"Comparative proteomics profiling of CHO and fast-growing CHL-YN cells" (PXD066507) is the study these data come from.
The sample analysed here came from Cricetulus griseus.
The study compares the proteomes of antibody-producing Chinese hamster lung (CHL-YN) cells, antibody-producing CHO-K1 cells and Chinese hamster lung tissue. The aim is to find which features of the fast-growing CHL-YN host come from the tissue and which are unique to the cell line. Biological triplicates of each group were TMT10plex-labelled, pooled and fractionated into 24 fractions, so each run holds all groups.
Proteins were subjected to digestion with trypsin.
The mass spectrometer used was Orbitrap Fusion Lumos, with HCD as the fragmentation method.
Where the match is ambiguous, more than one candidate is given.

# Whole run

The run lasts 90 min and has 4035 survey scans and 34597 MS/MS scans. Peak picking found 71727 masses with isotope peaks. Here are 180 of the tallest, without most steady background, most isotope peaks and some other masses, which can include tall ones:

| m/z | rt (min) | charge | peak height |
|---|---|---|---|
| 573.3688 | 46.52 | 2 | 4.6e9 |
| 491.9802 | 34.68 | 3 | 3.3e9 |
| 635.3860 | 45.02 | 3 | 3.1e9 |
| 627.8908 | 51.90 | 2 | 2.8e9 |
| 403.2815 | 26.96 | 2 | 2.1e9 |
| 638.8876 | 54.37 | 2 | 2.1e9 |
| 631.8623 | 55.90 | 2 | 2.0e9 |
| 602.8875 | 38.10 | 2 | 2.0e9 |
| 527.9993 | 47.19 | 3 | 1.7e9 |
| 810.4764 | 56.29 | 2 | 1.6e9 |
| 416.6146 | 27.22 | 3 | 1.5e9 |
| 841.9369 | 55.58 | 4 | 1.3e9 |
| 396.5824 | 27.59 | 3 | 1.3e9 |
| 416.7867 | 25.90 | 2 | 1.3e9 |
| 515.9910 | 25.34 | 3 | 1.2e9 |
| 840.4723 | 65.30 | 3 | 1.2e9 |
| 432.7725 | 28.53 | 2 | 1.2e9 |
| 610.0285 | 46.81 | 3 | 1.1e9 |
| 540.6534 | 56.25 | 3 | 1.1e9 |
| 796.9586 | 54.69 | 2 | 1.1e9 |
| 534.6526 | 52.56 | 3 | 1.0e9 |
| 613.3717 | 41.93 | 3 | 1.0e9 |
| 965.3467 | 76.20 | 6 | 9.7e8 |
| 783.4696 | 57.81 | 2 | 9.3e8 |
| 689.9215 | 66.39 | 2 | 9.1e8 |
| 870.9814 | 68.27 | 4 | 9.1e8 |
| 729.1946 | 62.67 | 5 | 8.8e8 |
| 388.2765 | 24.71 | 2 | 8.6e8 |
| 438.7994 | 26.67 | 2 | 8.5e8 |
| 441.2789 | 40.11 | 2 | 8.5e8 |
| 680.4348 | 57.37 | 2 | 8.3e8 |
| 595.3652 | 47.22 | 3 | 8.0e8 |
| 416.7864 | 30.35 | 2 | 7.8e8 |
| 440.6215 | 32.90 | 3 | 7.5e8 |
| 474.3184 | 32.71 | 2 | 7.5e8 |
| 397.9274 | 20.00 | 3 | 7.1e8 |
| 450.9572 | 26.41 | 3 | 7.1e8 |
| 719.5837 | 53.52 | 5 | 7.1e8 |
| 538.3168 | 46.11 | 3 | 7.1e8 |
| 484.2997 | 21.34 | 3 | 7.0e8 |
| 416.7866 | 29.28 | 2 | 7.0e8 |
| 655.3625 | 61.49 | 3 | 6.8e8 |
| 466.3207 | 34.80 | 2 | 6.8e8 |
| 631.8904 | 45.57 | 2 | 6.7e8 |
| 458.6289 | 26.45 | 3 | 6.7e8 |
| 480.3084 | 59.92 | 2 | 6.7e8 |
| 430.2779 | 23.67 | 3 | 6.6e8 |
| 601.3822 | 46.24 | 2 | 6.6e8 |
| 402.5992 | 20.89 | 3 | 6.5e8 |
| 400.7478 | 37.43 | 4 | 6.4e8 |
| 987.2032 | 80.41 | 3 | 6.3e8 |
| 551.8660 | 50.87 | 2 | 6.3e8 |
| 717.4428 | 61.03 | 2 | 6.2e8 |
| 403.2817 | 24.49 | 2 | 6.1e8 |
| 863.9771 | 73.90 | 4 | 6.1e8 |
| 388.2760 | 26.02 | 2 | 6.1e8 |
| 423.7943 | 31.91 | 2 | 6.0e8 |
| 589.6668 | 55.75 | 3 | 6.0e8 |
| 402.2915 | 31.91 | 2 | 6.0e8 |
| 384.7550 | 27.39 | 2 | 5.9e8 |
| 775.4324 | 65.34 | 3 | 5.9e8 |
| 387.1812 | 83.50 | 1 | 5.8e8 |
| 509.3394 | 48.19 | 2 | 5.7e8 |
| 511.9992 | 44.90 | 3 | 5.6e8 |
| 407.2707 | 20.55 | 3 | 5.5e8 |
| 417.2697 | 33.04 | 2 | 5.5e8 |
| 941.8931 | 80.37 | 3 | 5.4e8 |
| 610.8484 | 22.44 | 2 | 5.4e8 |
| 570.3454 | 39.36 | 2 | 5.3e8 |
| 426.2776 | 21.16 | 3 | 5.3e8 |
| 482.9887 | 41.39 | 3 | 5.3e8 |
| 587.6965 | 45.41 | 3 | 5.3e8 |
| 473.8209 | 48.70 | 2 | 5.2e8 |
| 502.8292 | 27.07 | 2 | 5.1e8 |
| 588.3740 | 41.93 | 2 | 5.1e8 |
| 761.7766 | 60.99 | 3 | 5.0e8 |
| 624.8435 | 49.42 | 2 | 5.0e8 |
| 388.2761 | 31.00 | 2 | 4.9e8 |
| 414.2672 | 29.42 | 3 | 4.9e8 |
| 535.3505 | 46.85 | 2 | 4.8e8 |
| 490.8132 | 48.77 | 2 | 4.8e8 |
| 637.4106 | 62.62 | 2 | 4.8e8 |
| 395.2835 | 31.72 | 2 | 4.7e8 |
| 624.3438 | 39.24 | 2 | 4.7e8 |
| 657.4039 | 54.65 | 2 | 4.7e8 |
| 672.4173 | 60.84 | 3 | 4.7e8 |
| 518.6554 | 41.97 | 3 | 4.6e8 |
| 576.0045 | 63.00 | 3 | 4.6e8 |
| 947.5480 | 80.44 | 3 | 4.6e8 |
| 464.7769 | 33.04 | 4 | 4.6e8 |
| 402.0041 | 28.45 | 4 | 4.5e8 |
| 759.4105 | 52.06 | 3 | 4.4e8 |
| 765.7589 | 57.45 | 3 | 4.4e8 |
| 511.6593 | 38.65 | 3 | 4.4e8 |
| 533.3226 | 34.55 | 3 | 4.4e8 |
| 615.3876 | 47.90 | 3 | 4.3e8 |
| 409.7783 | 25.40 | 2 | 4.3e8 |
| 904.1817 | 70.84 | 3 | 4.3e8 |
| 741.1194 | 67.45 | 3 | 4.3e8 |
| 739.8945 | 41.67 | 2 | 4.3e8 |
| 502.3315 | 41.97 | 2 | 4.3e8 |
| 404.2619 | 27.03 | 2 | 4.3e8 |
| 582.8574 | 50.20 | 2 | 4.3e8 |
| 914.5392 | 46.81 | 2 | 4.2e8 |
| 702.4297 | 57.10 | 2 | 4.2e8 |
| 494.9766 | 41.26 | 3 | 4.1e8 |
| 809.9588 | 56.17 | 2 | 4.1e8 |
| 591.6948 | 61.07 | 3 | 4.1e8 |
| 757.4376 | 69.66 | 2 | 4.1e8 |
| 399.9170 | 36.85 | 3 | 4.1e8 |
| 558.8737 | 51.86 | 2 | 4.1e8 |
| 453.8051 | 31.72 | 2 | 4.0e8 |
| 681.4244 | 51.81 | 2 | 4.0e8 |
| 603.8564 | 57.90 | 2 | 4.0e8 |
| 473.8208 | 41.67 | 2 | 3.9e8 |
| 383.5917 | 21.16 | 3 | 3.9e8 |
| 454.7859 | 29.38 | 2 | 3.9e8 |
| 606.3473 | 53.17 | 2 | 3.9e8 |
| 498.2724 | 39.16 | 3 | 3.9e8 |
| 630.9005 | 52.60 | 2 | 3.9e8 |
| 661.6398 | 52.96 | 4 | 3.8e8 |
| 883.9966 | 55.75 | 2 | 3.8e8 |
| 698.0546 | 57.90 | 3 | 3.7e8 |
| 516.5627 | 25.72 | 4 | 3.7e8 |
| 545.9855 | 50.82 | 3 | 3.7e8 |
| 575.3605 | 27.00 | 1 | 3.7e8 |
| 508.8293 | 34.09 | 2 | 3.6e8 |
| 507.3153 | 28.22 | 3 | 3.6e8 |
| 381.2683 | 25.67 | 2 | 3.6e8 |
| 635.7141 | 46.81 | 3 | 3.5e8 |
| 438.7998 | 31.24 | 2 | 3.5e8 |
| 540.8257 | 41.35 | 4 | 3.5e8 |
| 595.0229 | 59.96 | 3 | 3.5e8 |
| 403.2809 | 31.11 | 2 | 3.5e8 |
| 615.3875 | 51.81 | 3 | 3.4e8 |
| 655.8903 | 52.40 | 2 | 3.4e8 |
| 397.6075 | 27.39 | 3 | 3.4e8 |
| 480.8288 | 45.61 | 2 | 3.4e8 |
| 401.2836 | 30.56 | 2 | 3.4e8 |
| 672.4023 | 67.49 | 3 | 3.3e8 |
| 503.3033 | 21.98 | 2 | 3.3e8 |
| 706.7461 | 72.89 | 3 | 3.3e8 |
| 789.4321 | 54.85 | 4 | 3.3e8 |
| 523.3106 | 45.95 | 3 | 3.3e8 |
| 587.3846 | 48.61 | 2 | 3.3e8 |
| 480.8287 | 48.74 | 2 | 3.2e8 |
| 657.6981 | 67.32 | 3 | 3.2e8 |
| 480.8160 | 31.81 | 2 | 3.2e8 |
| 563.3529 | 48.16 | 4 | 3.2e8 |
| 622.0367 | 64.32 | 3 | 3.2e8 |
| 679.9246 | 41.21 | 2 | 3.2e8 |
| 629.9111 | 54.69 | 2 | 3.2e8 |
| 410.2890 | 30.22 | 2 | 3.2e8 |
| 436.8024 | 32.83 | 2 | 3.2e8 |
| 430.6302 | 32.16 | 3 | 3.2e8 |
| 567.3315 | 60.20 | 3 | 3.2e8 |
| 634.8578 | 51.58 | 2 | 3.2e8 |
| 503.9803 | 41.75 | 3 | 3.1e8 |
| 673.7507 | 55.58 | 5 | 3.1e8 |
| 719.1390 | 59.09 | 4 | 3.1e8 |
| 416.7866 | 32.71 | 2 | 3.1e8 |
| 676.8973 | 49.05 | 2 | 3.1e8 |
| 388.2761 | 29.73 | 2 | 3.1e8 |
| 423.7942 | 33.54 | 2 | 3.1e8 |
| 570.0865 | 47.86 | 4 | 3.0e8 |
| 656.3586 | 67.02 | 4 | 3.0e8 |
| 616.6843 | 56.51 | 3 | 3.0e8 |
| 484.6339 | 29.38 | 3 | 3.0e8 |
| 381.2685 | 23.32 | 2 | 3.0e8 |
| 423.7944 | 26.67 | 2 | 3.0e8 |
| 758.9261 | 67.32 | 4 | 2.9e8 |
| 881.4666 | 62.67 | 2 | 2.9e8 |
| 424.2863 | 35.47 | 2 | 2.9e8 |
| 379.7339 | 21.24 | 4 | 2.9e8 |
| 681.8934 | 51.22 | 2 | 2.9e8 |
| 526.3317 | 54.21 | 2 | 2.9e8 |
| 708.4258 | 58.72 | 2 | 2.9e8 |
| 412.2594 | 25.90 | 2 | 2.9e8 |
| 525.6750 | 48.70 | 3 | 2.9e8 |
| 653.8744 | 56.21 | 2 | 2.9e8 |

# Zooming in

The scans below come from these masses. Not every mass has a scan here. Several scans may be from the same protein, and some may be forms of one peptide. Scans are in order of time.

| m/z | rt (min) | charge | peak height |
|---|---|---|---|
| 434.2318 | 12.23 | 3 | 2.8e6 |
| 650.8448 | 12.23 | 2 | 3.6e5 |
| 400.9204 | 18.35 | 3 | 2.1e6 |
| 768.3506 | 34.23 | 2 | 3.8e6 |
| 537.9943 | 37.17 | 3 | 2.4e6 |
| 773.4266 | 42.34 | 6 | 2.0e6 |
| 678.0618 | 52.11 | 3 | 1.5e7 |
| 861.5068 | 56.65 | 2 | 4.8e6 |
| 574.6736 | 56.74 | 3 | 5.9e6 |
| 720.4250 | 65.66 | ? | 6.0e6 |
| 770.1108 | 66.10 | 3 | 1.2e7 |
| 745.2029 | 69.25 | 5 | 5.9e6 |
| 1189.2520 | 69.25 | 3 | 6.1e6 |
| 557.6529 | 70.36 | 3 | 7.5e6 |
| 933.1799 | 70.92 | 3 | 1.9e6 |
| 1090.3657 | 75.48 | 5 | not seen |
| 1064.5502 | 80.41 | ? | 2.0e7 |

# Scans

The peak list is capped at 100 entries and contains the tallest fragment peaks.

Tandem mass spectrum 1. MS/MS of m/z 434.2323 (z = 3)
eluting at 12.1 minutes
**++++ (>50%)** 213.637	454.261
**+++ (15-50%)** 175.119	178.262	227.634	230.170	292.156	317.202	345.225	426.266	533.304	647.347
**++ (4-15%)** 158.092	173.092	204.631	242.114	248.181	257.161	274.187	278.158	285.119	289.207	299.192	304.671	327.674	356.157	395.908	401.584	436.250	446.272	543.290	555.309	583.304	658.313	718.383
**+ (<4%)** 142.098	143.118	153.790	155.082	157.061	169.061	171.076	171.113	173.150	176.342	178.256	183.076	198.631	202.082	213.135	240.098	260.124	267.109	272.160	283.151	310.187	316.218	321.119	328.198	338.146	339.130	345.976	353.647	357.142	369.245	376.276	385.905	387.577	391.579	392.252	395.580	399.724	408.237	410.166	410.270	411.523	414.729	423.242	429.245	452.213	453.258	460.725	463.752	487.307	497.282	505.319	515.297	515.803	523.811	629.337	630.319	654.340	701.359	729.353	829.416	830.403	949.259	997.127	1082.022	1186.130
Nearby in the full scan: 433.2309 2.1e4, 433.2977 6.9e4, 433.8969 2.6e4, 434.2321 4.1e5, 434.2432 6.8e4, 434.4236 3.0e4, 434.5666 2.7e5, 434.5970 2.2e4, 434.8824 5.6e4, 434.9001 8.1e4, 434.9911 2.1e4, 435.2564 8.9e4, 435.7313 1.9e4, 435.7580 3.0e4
Interpretation: (+229.16)-SHEANSTAVR
Reliability: 99%
Also possible: none in contention
Ions assigned: 454.261 is b2, 317.202 is b1, 292.156 is b3^2, 227.634 is b2^2, 426.266 is a2, 175.119 is y1, 230.170 is whole tag, 533.304 is y5, 345.225 is y3, 647.347 is y6, 446.272 is y4, 257.161 is y2-17, 583.304 is b3, 718.383 is y7, 327.674 is b4^2, 436.250 is b2-18, 158.092 is y1-17, 274.187 is y2, 289.207 is a1, 173.092 is int TA, 555.309 is a3, 242.114 is int STA-18, 155.082 is int TA-18, 630.319 is y6-17, 202.082 is int NS, 143.118 is int AV-28, 260.124 is int STA, 328.198 is y3-17, 283.151 is b3-18^2, 654.340 is b4, 701.359 is y7-17, 267.109 is int HE, 629.337 is y6-18, 830.403 is y8-17, 829.416 is y8-18, 338.146 is int HEA, 171.113 is int AV, 515.297 is y5-18, 272.160 is int TAV, 429.245 is y4-17

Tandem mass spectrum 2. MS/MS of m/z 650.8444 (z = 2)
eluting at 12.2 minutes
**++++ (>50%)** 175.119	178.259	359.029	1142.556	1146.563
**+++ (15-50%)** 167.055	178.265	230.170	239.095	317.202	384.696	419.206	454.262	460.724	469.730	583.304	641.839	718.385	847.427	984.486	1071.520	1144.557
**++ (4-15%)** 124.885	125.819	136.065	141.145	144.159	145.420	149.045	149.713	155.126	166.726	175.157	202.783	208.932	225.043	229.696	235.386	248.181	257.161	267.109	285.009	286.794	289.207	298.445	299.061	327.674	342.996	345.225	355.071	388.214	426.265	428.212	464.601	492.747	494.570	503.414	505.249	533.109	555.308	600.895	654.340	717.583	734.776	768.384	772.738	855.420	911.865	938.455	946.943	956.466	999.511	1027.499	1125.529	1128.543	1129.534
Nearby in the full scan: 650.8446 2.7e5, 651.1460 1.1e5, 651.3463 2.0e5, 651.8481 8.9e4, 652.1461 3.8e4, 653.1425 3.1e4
The same neutral mass as scan 1, at another charge and at about the same time. Shared peaks include scan 1's b1, b2, b3, b4, y1, y3 and y7.
Interpretation: (+229.16)-SHEANSTAVR
Reliability: 99%
Also possible: none in contention
Ions assigned: 175.119 is y1, 230.170 is whole tag, 718.385 is y7, 317.202 is b1, 984.486 is y9, 583.304 is b3, 384.696 is b5^2, 847.427 is y8, 469.730 is b7-18^2, 454.262 is b2, 419.206 is b6-18^2, 641.839 is prec-18^2, 956.466 is b7, 492.747 is y9^2, 1027.499 is b8, 768.384 is b5, 938.455 is b7-18, 999.511 is a8, 428.212 is b6^2, 505.249 is b8-18^2, 555.308 is a3, 654.340 is b4, 257.161 is y2-17, 289.207 is a1, 345.225 is y3, 855.420 is b6, 426.265 is a2

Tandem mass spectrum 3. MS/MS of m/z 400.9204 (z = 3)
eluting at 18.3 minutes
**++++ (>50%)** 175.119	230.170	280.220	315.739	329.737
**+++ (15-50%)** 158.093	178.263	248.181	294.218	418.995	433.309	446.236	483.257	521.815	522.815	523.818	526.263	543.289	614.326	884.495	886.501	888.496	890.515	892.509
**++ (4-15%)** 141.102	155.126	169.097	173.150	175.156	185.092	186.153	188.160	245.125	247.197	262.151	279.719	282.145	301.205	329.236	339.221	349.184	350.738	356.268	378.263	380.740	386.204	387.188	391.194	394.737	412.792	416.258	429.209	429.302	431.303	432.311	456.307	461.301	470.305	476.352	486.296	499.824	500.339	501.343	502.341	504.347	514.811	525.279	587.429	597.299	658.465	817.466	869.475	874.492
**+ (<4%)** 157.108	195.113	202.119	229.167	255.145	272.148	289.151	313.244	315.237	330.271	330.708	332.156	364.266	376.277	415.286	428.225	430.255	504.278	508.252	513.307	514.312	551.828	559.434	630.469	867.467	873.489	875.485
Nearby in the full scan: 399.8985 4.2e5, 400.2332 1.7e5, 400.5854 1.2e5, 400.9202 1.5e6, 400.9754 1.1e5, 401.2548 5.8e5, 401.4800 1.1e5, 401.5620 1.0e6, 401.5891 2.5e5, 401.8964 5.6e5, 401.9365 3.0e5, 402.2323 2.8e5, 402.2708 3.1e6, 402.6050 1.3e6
Interpretation: (+229.16)-K(+229.16)APPSSR
Reliability: 99%
Also possible: none in contention
Ions assigned: 329.737 is b2^2, 230.170 is whole tag, 175.119 is y1, 294.218 is b1^2, 543.289 is y5, 526.263 is y5-17, 614.326 is y6, 446.236 is y4, 158.093 is y1-17, 378.263 is b3^2, 470.305 is b5^2, 587.429 is b1, 429.209 is y4-17, 461.301 is b5-18^2, 245.125 is y2-17, 282.145 is int PPS, 262.151 is y2, 597.299 is y6-17, 525.279 is y5-18, 658.465 is b2, 349.184 is y3, 272.148 is y5^2, 559.434 is a1, 428.225 is y4-18, 332.156 is y3-17, 630.469 is a2, 157.108 is y1-18

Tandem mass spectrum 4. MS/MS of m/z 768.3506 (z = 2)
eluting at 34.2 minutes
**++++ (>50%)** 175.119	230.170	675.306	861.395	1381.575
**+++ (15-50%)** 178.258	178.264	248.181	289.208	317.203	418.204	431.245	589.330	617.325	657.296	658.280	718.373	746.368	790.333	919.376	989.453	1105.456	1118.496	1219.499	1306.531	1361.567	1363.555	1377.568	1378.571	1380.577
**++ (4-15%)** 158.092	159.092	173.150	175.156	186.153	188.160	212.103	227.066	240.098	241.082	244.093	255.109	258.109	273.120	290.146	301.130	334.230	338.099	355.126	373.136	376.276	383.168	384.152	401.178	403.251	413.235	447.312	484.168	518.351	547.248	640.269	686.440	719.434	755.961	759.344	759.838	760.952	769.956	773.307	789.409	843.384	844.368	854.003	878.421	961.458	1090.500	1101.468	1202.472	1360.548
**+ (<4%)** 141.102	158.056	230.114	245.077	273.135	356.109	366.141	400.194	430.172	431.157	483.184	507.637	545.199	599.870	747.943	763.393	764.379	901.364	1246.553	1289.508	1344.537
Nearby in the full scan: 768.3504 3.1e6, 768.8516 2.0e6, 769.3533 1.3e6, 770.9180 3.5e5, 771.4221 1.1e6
Interpretation: (+229.16)-SNWEDQEQDR
Reliability: 99%
Also possible: none in contention
Ions assigned: 675.306 is y5, 861.395 is b5, 175.119 is y1, 230.170 is whole tag, 746.368 is b4, 431.245 is b2, 589.330 is a3, 317.203 is b1, 617.325 is b3, 418.204 is y3, 989.453 is b6, 790.333 is y6, 658.280 is y5-17, 289.208 is a1, 1118.496 is b7, 1105.456 is y8, 919.376 is y7, 657.296 is y5-18, 1219.499 is y9, 718.373 is a4, 158.092 is y1-17, 273.120 is y2-17, 244.093 is int DQ, 403.251 is a2, 401.178 is y3-17, 547.248 is y4, 1090.500 is a7, 759.838 is prec-17^2, 961.458 is a6, 159.092 is imm W, 355.126 is int EDQ-18, 290.146 is y2, 1202.472 is y9-17, 227.066 is int ED-18, 373.136 is int EDQ, 240.098 is int QE-18, 301.130 is int NW, 844.368 is b5-17, 773.307 is y6-17, 258.109 is int QE, 413.235 is b2-18, 759.344 is prec-18^2, 843.384 is b5-18, 1101.468 is b7-17, 230.114 is int QE-28, 545.199 is int NWED, 431.157 is int WED, 430.172 is int NWE, 1246.553 is b8, 245.077 is int ED, 901.364 is y7-18, 400.194 is y3-18, 273.135 is int NW-28

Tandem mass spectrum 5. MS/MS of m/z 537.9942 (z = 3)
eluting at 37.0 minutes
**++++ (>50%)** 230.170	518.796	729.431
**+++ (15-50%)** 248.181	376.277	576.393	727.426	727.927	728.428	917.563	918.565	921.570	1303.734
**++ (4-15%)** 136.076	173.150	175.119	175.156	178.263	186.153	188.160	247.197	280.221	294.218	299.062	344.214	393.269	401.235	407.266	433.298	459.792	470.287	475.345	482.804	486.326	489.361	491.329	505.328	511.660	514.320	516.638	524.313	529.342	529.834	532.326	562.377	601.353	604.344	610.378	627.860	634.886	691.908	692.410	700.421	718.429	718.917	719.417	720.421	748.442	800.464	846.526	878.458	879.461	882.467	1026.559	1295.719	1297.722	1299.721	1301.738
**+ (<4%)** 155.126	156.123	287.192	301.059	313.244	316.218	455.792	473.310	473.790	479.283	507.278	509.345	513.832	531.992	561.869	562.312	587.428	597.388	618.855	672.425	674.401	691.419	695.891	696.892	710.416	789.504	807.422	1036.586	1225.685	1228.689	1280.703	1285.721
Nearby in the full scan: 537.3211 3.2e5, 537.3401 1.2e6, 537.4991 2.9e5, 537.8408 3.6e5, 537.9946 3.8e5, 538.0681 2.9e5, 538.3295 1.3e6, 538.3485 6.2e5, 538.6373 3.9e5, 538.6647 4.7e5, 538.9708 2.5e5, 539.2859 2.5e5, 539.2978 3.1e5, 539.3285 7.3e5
Interpretation: (+229.16)-NGDK(+229.16)YSLK(+229.16)
Reliability: 45%
Also possible: none in contention
Ions assigned: 230.170 is whole tag, 518.796 is b5^2, 576.393 is y3, 376.277 is y1, 344.214 is b1, 401.235 is b2, 136.076 is imm Y, 634.886 is y7^2, 489.361 is y2, 532.326 is prec-18^3 isotope, 562.312 is b6^2, 531.992 is prec-18^3, 1036.586 is b5, 618.855 is b7^2, 316.218 is a1

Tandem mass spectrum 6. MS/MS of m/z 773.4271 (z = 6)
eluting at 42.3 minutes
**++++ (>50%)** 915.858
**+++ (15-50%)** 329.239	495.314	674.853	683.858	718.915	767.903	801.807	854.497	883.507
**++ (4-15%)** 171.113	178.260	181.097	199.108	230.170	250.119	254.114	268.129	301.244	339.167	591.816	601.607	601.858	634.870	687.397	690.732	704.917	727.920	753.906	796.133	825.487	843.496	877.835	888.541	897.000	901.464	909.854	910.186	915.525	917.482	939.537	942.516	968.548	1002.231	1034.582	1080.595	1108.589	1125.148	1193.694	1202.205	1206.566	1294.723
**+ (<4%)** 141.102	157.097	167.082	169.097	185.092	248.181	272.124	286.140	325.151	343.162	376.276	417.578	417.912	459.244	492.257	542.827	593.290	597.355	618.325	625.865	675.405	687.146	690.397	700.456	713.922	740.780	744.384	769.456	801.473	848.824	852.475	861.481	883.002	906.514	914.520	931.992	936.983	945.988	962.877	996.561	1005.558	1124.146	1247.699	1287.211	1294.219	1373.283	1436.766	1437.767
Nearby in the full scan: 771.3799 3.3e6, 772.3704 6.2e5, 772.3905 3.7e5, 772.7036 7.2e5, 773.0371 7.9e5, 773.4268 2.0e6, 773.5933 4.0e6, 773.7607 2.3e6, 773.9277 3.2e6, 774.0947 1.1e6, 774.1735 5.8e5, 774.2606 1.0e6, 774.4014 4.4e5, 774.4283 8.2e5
Interpretation: (+229.16)-VPS(+79.97)PARPPAPSPAPTSAPSSAPSVSTRPQK(+229.16)PPRPAPMAK(+229.16)
Reliability: 98%
Also possible: none in contention
Ions assigned: 915.858 is y22^3, 767.903 is b13^2, 801.807 is y18^3, 329.239 is b1, 883.507 is y21^3, 683.858 is b11^2, 718.915 is b13-98^2, 674.853 is b11-18^2, 495.314 is b3-98, 854.497 is y20^3, 230.170 is whole tag, 301.244 is a1, 968.548 is y24^3, 591.816 is b9^2, 939.537 is y23^3, 268.129 is int PTS-18, 825.487 is y19^3, 1002.231 is y25^3, 1034.582 is y26^3, 634.870 is b11-98^2, 843.496 is y6, 897.000 is b17-98^2, 254.114 is int PSS-18, 1202.205 is y18^2, 888.541 is y12^2, 1193.694 is y9, 171.113 is int PT-28, 199.108 is int PT, 181.097 is int PT-18, 901.464 is b16-18^2, 917.482 is b6, 861.481 is b16-98^2, 769.456 is y17^3, 542.827 is b9-98^2, 185.092 is int PS, 157.097 is int PS-28, 945.988 is b17^2, 936.983 is b17-18^2, 272.124 is int PSS, 376.276 is y1, 286.140 is int PTS, 459.244 is b6^2, 1373.283 is y22^2, 675.405 is y4, 593.290 is b3, 169.097 is int PA, 167.082 is int PS-18, 597.355 is y9^2, 343.162 is int SAPS, 141.102 is int PA-28

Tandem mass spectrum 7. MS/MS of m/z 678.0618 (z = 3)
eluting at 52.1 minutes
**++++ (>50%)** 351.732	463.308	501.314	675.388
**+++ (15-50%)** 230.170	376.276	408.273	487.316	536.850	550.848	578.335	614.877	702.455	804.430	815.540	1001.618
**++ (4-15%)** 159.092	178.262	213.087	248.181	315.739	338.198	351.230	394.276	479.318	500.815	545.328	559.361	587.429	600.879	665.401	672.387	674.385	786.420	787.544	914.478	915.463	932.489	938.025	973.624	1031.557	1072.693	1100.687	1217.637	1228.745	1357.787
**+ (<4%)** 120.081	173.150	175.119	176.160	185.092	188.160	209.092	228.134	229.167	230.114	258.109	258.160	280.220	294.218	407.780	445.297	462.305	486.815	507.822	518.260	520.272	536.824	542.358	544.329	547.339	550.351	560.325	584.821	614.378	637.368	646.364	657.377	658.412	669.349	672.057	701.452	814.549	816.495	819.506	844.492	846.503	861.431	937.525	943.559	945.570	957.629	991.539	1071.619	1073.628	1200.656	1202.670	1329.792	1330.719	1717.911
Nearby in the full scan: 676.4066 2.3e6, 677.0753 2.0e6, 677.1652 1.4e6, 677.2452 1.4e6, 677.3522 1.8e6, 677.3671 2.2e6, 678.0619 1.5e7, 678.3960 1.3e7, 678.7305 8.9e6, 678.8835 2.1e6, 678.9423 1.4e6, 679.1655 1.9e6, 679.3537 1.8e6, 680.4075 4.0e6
Interpretation: (+229.16)-K(+229.16)DIWVQEPDSK(+229.16)
Reliability: 99%
Also possible: none in contention
Ions assigned: 351.732 is b2^2, 675.388 is y4, 463.308 is y2, 501.314 is b4^2, 408.273 is b3^2, 230.170 is whole tag, 614.877 is b6^2, 550.848 is b5^2, 702.455 is b2, 1001.618 is b4, 578.335 is y3, 376.276 is y1, 815.540 is b3, 804.430 is y5, 932.489 is y6, 1100.687 is b5, 915.463 is y6-17, 1031.557 is y7, 973.624 is a4, 786.420 is y5-18, 338.198 is y4^2, 1228.745 is b6, 159.092 is imm W, 1357.787 is b7, 672.387 is prec-17^3, 213.087 is int PD, 914.478 is y6-18, 1217.637 is y8, 787.544 is a3, 587.429 is b1, 1072.693 is a5, 258.109 is int QE, 294.218 is b1^2, 657.377 is y4-18, 228.134 is int VQ, 230.114 is int QE-28, 1329.792 is a7, 1330.719 is y9, 445.297 is y2-18, 185.092 is int PD-28, 672.057 is prec-18^3, 560.325 is y3-18

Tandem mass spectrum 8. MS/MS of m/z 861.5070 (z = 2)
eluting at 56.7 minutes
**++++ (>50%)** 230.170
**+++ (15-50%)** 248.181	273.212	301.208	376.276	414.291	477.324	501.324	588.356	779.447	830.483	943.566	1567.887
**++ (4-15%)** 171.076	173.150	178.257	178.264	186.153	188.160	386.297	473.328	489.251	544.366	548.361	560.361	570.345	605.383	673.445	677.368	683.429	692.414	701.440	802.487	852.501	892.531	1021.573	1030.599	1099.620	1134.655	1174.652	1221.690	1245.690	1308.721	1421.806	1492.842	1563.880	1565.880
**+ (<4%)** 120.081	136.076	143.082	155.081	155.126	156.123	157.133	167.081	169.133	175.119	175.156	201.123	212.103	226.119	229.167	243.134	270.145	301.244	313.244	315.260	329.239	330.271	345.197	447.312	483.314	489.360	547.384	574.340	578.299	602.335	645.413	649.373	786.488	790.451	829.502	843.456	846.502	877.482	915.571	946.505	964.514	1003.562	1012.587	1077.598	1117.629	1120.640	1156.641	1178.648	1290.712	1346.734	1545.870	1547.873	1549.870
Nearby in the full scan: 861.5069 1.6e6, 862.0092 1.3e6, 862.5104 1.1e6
Interpretation: (+229.16)-ALSSLELSSGATK(+229.16)
Reliability: 99%
Also possible: none in contention
Ions assigned: 230.170 is whole tag, 830.483 is b6, 376.276 is y1, 301.208 is b1, 779.447 is y6, 588.356 is b4, 414.291 is b2, 943.566 is b7, 501.324 is b3, 273.212 is a1, 477.324 is y2, 892.531 is y7, 701.440 is b5, 692.414 is y5, 605.383 is y4, 1308.721 is y11, 1021.573 is y8, 1030.599 is b8, 1221.690 is y10, 673.445 is a5, 386.297 is a2, 1134.655 is y9, 1421.806 is y12, 570.345 is b4-18, 548.361 is y3, 1245.690 is b11, 802.487 is a6, 473.328 is a3, 560.361 is a4, 852.501 is prec-18^2, 1174.652 is b10, 683.429 is b5-18, 1099.620 is b9-18, 1003.562 is y8-18, 915.571 is a7, 1012.587 is b8-18, 1156.641 is b10-18, 1117.629 is b9, 201.123 is int LS, 1346.734 is b12, 1290.712 is y11-18, 483.314 is b3-18, 243.134 is int LE

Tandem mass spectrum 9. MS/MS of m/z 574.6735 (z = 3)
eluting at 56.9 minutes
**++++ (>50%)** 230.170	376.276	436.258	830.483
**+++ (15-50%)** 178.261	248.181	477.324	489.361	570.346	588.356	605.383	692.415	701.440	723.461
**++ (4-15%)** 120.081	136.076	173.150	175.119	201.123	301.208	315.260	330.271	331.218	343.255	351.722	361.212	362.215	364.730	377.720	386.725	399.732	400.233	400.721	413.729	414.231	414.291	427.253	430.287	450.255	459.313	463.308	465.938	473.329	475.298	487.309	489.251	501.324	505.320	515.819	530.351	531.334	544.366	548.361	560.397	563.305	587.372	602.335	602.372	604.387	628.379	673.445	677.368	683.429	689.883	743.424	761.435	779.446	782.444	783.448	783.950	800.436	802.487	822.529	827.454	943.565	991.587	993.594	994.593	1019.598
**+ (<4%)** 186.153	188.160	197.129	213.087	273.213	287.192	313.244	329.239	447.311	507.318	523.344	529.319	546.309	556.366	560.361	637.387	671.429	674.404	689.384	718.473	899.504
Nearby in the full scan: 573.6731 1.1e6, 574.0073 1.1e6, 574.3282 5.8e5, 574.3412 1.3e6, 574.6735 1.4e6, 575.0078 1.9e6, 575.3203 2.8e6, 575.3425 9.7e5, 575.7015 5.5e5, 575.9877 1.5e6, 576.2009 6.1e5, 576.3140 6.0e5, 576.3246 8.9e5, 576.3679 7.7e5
The same neutral mass as scan 8, at another charge and at about the same time. Recurring here: scan 8's b6, b7, y1, y2, y3, y4, y5 and y6.
Interpretation: (+229.16)-ALSSLELSSGATK(+229.16)
Reliability: 99%
Also possible: none in contention
Ions assigned: 376.276 is y1, 230.170 is whole tag, 830.483 is b6, 701.440 is b5, 477.324 is y2, 588.356 is b4, 605.383 is y4, 692.415 is y5, 570.346 is b4-18, 779.446 is y6, 548.361 is y3, 673.445 is a5, 501.324 is b3, 473.329 is a3, 802.487 is a6, 531.334 is y3-17, 683.429 is b5-18, 301.208 is b1, 530.351 is y3-18, 587.372 is y4-18, 414.291 is b2, 761.435 is y6-18, 943.565 is b7, 459.313 is y2-18, 201.123 is int LS, 560.361 is a4, 674.404 is y5-18, 273.213 is a1

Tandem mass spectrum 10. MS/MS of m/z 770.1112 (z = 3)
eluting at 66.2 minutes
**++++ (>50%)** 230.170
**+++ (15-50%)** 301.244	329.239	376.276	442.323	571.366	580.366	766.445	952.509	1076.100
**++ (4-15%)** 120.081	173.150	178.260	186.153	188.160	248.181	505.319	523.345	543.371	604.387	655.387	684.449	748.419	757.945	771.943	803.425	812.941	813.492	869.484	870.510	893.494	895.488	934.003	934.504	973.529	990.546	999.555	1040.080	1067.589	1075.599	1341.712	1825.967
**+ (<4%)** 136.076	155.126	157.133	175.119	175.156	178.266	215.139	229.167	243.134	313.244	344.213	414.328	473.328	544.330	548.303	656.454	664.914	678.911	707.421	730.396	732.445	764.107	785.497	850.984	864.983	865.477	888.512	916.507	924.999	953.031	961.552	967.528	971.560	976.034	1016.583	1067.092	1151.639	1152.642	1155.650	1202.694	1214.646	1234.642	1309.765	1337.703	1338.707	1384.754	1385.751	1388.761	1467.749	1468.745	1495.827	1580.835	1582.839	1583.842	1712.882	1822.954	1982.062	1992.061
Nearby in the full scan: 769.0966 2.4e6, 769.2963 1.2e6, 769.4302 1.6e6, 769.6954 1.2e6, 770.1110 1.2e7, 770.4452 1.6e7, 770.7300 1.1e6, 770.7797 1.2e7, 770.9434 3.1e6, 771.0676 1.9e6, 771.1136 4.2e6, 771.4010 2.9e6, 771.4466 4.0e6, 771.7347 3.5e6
Interpretation: (+229.16)-VLELEGEK(+229.16)GEWGFK(+229.16)
Reliability: 99%
Also possible: none in contention
Ions assigned: 230.170 is whole tag, 329.239 is b1, 571.366 is b3, 376.276 is y1, 301.244 is a1, 766.445 is y4, 580.366 is y3, 442.323 is b2, 952.509 is y6, 813.492 is b5, 990.546 is y13^2, 771.943 is b10^2, 684.449 is b4, 748.419 is y9^2, 999.555 is b7, 934.504 is y6-18, 523.345 is y2, 655.387 is y7^2, 120.081 is imm F, 869.484 is y11^2, 893.494 is b12^2, 895.488 is y5, 543.371 is a3, 870.510 is b6, 934.003 is y12^2, 812.941 is y10^2, 243.134 is int LE, 678.911 is b8^2, 971.560 is a7, 785.497 is a5, 707.421 is b9^2, 764.107 is prec-18^3, 1495.827 is y9, 544.330 is int GEK(+229.16), 414.328 is a2, 215.139 is int LE-28, 656.454 is a4, 864.983 is b11^2, 924.999 is y12-18^2, 1309.765 is y7

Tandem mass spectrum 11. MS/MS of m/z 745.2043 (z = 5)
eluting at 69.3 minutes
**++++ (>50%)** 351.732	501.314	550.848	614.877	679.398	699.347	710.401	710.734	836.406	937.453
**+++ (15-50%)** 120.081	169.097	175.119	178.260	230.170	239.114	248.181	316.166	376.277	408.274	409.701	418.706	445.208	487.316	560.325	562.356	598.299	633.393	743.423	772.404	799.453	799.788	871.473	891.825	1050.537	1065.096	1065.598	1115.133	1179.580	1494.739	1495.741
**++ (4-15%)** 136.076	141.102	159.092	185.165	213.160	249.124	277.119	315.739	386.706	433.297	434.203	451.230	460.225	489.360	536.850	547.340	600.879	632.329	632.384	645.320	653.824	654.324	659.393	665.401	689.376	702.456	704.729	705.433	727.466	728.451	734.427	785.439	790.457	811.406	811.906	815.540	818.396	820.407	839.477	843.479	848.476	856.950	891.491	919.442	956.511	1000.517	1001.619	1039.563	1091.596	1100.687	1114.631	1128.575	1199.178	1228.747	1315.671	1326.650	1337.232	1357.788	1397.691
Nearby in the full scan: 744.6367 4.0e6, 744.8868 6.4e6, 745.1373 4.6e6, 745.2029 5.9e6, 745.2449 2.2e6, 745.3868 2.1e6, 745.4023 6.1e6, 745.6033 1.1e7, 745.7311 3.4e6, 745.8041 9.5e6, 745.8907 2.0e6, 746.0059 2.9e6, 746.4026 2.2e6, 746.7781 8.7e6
Compared with scan 7, this peptide measures about 1689.82 Da heavier. The peaks in common include scan 7's b3^2, b4, b4^2, b5, b5^2, b6, b6^2 and b7.
Interpretation: (+229.16)-K(+229.16)DIWVQEPDSK(+229.16)DVPAFEITHTFFER
Reliability: 99%
Also possible: none in contention
Ions assigned: 710.734 is b12^3 isotope, 351.732 is b2^2, 699.347 is y5, 679.398 is b7^2, 710.401 is b12^3, 937.453 is y7, 501.314 is b4^2, 836.406 is y6, 614.877 is b6^2, 550.848 is b5^2, 799.788 is b15^3 isotope, 230.170 is whole tag, 120.081 is imm F, 743.423 is b13^3, 598.299 is y4, 772.404 is int PDSK(+229.16)D, 799.453 is b15^3, 408.274 is b3^2, 1065.598 is b12^2 isotope, 175.119 is y1, 891.825 is b17^3 isotope, 1050.537 is y8, 1115.133 is b13^2 isotope, 169.097 is int PA, 1065.096 is b12^2, 239.114 is int TH, 1495.741 is y12 isotope, 871.473 is int PDSK(+229.16)DV, 409.701 is y6-18^2, 445.208 is int PAFE, 316.166 is int PAF, 560.325 is int DSK(+229.16), 1494.739 is y12, 1179.580 is y9, 418.706 is y6^2, 785.439 is b9^2, 702.456 is b2, 1001.619 is b4, 277.119 is int FE, 1357.788 is b7, 1114.631 is b13^2, 891.491 is b17^3, 1100.687 is b5, 159.092 is imm W, 451.230 is y3, 818.396 is y6-18, 141.102 is int PA-28, 815.540 is b3, 1326.650 is y10, 919.442 is y7-18, 848.476 is b16^3, 249.124 is int TF, 659.393 is int SK(+229.16)DV, 434.203 is y3-17, 1397.691 is y11, 1228.747 is b6, 460.225 is y7-18^2

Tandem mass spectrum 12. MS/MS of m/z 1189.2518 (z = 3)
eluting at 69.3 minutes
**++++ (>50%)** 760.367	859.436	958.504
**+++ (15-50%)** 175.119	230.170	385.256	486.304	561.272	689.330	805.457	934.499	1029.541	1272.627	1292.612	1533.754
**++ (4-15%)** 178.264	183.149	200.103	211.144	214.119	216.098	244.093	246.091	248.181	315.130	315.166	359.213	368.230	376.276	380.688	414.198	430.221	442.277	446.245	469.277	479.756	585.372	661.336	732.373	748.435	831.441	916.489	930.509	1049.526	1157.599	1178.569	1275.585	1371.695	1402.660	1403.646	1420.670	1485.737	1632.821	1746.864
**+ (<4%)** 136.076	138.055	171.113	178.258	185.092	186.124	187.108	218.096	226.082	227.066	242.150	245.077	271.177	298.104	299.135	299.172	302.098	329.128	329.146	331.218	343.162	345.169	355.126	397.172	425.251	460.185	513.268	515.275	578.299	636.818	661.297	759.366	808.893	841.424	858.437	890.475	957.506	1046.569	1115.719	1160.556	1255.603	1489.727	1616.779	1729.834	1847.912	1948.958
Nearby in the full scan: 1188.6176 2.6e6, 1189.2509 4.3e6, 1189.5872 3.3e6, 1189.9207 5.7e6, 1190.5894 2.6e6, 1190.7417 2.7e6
Interpretation: (+229.16)-ESDQAVVAQDVNMTTNVLQNEDEGYVTPLR via the M+1 peak
Reliability: 99%
Also possible: none in contention
Ions assigned: 859.436 is b6, 760.367 is b5, 958.504 is b7, 561.272 is b3, 689.330 is b4, 385.256 is y3, 1029.541 is b8, 934.499 is y8, 1272.627 is b10, 1533.754 is y13, 486.304 is y4, 805.457 is y7, 1292.612 is y11, 175.119 is y1, 230.170 is whole tag, 831.441 is a6, 315.130 is int DQA, 732.373 is a5, 368.230 is y3-17, 1420.670 is y12, 585.372 is y5, 1049.526 is y9, 1157.599 is b9, 1403.646 is y12-17, 244.093 is int DQ, 414.198 is int DQAV, 1371.695 is b11, 1178.569 is y10, 1485.737 is b12, 359.213 is b1, 200.103 is int QA, 916.489 is y8-18, 1632.821 is y14, 930.509 is a7, 1402.660 is y12-18, 246.091 is int NM, 216.098 is int TN, 1746.864 is y15, 183.149 is int PL-28, 748.435 is y6, 469.277 is y4-17, 214.119 is int VN, 661.336 is a4, 446.245 is b2, 315.166 is int TNV, 1275.585 is y11-17, 211.144 is int PL, 186.124 is int VN-28, 136.076 is imm Y, 227.066 is int ED-18, 242.150 is int LQ, 271.177 is y2-17, 1948.958 is y17, 329.146 is int DVN, 302.098 is int DEG, 1847.912 is y16, 331.218 is a1, 299.172 is int QAV, 171.113 is int AV, 245.077 is int ED, 1616.779 is b13, 1255.603 is b10-17, 1160.556 is y10-18, 841.424 is b6-18, 218.096 is int NM-28, 343.162 is int QDV, 1729.834 is y15-17, 460.185 is int DVNM

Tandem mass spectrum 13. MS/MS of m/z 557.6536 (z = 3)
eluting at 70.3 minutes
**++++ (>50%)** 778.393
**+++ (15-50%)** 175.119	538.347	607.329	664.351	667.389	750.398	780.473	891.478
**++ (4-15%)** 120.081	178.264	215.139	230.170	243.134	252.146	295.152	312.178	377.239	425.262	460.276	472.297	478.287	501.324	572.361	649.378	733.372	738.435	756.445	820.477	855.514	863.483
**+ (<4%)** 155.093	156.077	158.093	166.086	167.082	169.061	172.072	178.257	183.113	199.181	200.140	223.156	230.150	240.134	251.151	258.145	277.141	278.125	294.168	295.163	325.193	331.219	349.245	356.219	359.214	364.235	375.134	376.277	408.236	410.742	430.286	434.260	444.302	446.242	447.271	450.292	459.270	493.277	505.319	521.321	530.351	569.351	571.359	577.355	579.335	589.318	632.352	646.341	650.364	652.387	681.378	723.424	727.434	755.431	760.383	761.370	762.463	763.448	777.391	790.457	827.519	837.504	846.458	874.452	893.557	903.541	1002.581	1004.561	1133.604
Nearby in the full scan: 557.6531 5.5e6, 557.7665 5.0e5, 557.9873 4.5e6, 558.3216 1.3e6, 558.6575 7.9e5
Interpretation: (+229.16)-FTEGNILELLHR
Reliability: 99%
Also possible: none in contention
Ions assigned: 778.393 is b5, 667.389 is y5, 780.473 is y6, 664.351 is b4, 538.347 is y4, 750.398 is a5, 175.119 is y1, 607.329 is b3, 891.478 is b6, 120.081 is imm F, 425.262 is y3, 230.170 is whole tag, 478.287 is b2, 312.178 is y2, 295.152 is y2-17, 377.239 is b1, 863.483 is a6, 649.378 is y5-18, 243.134 is int LE, 215.139 is int LE-28, 460.276 is b2-18, 579.335 is a3, 172.072 is int GN, 408.236 is y3-17, 251.151 is int LH, 893.557 is y7, 349.245 is a1, 158.093 is y1-17, 650.364 is y5-17, 356.219 is int ILE, 1133.604 is b8, 763.448 is y6-17, 646.341 is b4-18, 760.383 is b5-18, 1004.561 is b7, 874.452 is b6-17, 521.321 is y4-17, 325.193 is y5-18^2, 450.292 is a2, 364.235 is int LLH, 294.168 is y2-18, 493.277 is int ELLH, 761.370 is b5-17, 589.318 is b3-18, 762.463 is y6-18, 223.156 is int LH-28

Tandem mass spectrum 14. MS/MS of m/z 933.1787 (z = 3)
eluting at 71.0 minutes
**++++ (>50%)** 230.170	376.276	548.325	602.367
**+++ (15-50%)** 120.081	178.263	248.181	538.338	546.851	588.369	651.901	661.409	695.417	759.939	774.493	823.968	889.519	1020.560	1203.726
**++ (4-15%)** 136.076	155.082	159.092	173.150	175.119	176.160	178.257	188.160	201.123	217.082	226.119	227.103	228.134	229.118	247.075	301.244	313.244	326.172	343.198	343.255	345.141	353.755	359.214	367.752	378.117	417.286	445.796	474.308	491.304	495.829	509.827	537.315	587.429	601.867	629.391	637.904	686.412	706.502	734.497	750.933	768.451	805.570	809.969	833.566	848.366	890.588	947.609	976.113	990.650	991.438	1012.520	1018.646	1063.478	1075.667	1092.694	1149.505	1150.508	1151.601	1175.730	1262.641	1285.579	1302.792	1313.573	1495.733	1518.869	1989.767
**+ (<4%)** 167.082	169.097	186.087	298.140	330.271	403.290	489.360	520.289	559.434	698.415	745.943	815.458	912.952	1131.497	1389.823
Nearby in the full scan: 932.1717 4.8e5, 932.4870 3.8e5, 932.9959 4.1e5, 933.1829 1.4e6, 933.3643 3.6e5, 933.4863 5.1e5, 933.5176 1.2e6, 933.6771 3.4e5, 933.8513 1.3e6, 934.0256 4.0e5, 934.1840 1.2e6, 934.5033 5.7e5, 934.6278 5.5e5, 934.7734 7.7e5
Interpretation: (+229.16)-K(+229.16)FVGGAGQVSEQMMDLLGDK(+229.16)
Reliability: 99%
Also possible: none in contention
Ions assigned: 230.170 is whole tag, 602.367 is b8^2, 376.276 is y1, 548.325 is y3, 661.409 is y4, 651.901 is b9^2, 774.493 is y5, 889.519 is y6, 1203.726 is b8, 823.968 is b12^2, 1020.560 is y7, 695.417 is b10^2, 120.081 is imm F, 759.939 is b11^2, 538.338 is b7^2, 686.412 is b10-18^2, 587.429 is b1, 1075.667 is b7, 1151.601 is y8, 833.566 is b3, 1018.646 is b6, 750.933 is b11-18^2, 947.609 is b5, 509.827 is b6^2, 491.304 is y2, 474.308 is b5^2, 1175.730 is a8, 734.497 is b2, 1302.792 is b9, 345.141 is int SEQ, 1012.520 is b15^2, 1495.733 is y11, 417.286 is b3^2, 990.650 is a6, 890.588 is b4, 217.082 is int SE, 378.117 is int MMD, 1518.869 is b11, 228.134 is int QV, 805.570 is a3, 706.502 is a2, 201.123 is int DL-28, 1262.641 is y9-17, 445.796 is b4^2, 367.752 is b2^2, 247.075 is int MD, 229.118 is int DL, 815.458 is b12-17^2, 559.434 is a1, 1389.823 is b10, 186.087 is int GQ

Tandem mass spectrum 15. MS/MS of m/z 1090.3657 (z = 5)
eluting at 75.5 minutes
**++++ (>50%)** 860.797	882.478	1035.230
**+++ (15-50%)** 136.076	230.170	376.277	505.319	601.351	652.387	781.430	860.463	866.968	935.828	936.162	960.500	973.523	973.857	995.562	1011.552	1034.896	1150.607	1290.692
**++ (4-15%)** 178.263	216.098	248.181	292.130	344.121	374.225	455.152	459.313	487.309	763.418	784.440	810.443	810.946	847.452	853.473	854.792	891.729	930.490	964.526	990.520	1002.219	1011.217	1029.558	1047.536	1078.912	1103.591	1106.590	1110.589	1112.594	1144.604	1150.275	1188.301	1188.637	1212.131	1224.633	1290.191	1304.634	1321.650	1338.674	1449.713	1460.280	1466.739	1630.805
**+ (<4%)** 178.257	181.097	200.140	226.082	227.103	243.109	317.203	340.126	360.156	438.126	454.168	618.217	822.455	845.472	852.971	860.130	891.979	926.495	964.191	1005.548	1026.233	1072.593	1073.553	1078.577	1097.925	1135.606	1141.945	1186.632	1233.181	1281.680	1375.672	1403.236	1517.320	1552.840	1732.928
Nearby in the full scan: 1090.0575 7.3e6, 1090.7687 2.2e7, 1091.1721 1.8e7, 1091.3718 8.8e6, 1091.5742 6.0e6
Interpretation: (+229.16)-SGINPFDSQEAK(+229.16)PYK(+229.16)NDPEILAMTNLVSAYQNNDITEFEK(+229.16)
Reliability: 99%
Also possible: none in contention
Ions assigned: 860.797 is b17^3 isotope, 882.478 is y5, 1035.230 is b22^3 isotope, 860.463 is b17^3, 230.170 is whole tag, 936.162 is b19^3 isotope, 652.387 is y3, 1011.552 is b21^3 isotope, 376.277 is y1, 973.857 is b20^3 isotope, 601.351 is b4, 1290.692 is b17^2 isotope, 505.319 is y2, 960.500 is b7, 781.430 is y4, 866.968 is b12^2, 935.828 is b19^3, 1034.896 is b22^3, 136.076 is imm Y, 995.562 is y6, 973.523 is b20^3, 1338.674 is y9, 1011.217 is b21^3, 1290.191 is b17^2, 487.309 is b3, 1110.589 is y7, 847.452 is int PYK(+229.16)ND, 292.130 is int YQ, 1224.633 is y8, 344.121 is int NND, 216.098 is int SQ, 1304.634 is b10, 374.225 is b2, 1466.739 is y10, 1047.536 is b8, 1449.713 is y10-17, 1321.650 is y9-17, 763.418 is y4-18, 1150.275 is b25^3, 459.313 is a3, 1078.577 is b23^3, 360.156 is int PFD, 1732.928 is b12, 317.203 is b1, 845.472 is b6, 1281.680 is b17-17^2, 227.103 is int PE, 243.109 is int QN, 1403.236 is b19^2, 1375.672 is b11

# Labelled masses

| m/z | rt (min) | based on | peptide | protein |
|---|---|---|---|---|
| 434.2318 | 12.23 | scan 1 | (+229.16)-SHEANSTAVR | Ncapg |
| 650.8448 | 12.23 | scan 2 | (+229.16)-SHEANSTAVR | Ncapg |
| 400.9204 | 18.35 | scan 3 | (+229.16)-K(+229.16)APPSSR | Ncapg |
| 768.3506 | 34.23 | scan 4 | (+229.16)-SNWEDQEQDR | 60S ribosomal protein L37 (G3I9G5) |
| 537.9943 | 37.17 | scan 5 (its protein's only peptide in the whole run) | (+229.16)-NGDK(+229.16)YSLK(+229.16) (only a guess) | Obscn, if the peptide is right (rests on one peptide) |
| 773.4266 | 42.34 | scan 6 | (+229.16)-VPS(+79.97)PARPPAPSPAPTSAPSSAPSVSTRPQK(+229.16)PPRPAPMAK(+229.16) | 60S ribosomal protein L37 (G3I9G5) |
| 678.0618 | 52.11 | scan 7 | (+229.16)-K(+229.16)DIWVQEPDSK(+229.16) | Amine oxidase (A0A9J7GLQ8) |
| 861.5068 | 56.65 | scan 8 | (+229.16)-ALSSLELSSGATK(+229.16) | Ncapg |
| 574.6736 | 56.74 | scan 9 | (+229.16)-ALSSLELSSGATK(+229.16) | Ncapg |
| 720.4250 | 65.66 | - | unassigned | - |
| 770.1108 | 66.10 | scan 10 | (+229.16)-VLELEGEK(+229.16)GEWGFK(+229.16) | COP9 signalosome complex subunit 2 (A0A061HZ28) |
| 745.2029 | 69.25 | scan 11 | (+229.16)-K(+229.16)DIWVQEPDSK(+229.16)DVPAFEITHTFFER | Amine oxidase (A0A9J7GLQ8) |
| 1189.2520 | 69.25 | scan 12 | (+229.16)-ESDQAVVAQDVNMTTNVLQNEDEGYVTPLR via the M+1 peak | Ncapg |
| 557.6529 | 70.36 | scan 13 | (+229.16)-FTEGNILELLHR | Ncapg |
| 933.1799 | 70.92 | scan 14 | (+229.16)-K(+229.16)FVGGAGQVSEQMMDLLGDK(+229.16) | Amine oxidase (A0A9J7GLQ8) |
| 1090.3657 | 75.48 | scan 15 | (+229.16)-SGINPFDSQEAK(+229.16)PYK(+229.16)NDPEILAMTNLVSAYQNNDITEFEK(+229.16) | COP9 signalosome complex subunit 2 (A0A061HZ28) |
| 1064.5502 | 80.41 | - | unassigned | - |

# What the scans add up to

- Scans 1, 2, 3, 8, 9, 12 and 13: 5 peptides of Condensin complex subunit 3 isoform X1 (Ncapg, A0A9J7EZH4). These scans cover residues 105-114, 275-286, 850-862, 897-926 and 947-953 of its 1003 residues.
- Scans 4 and 6: 2 peptides of 60S ribosomal protein L37 (I79_020212, G3I9G5). These scans cover residues 261-299 and 304-313 of its 361 residues.
- Scans 7, 11 and 14: 3 peptides of Amine oxidase (LOC100760815, A0A9J7GLQ8). These scans cover residues 594-613 and 845-869 of its 903 residues.
- Scans 10 and 15: 2 peptides of COP9 signalosome complex subunit 2 (H671_6g15681, A0A061HZ28). These scans cover residues 57-70 and 300-339 of its 454 residues.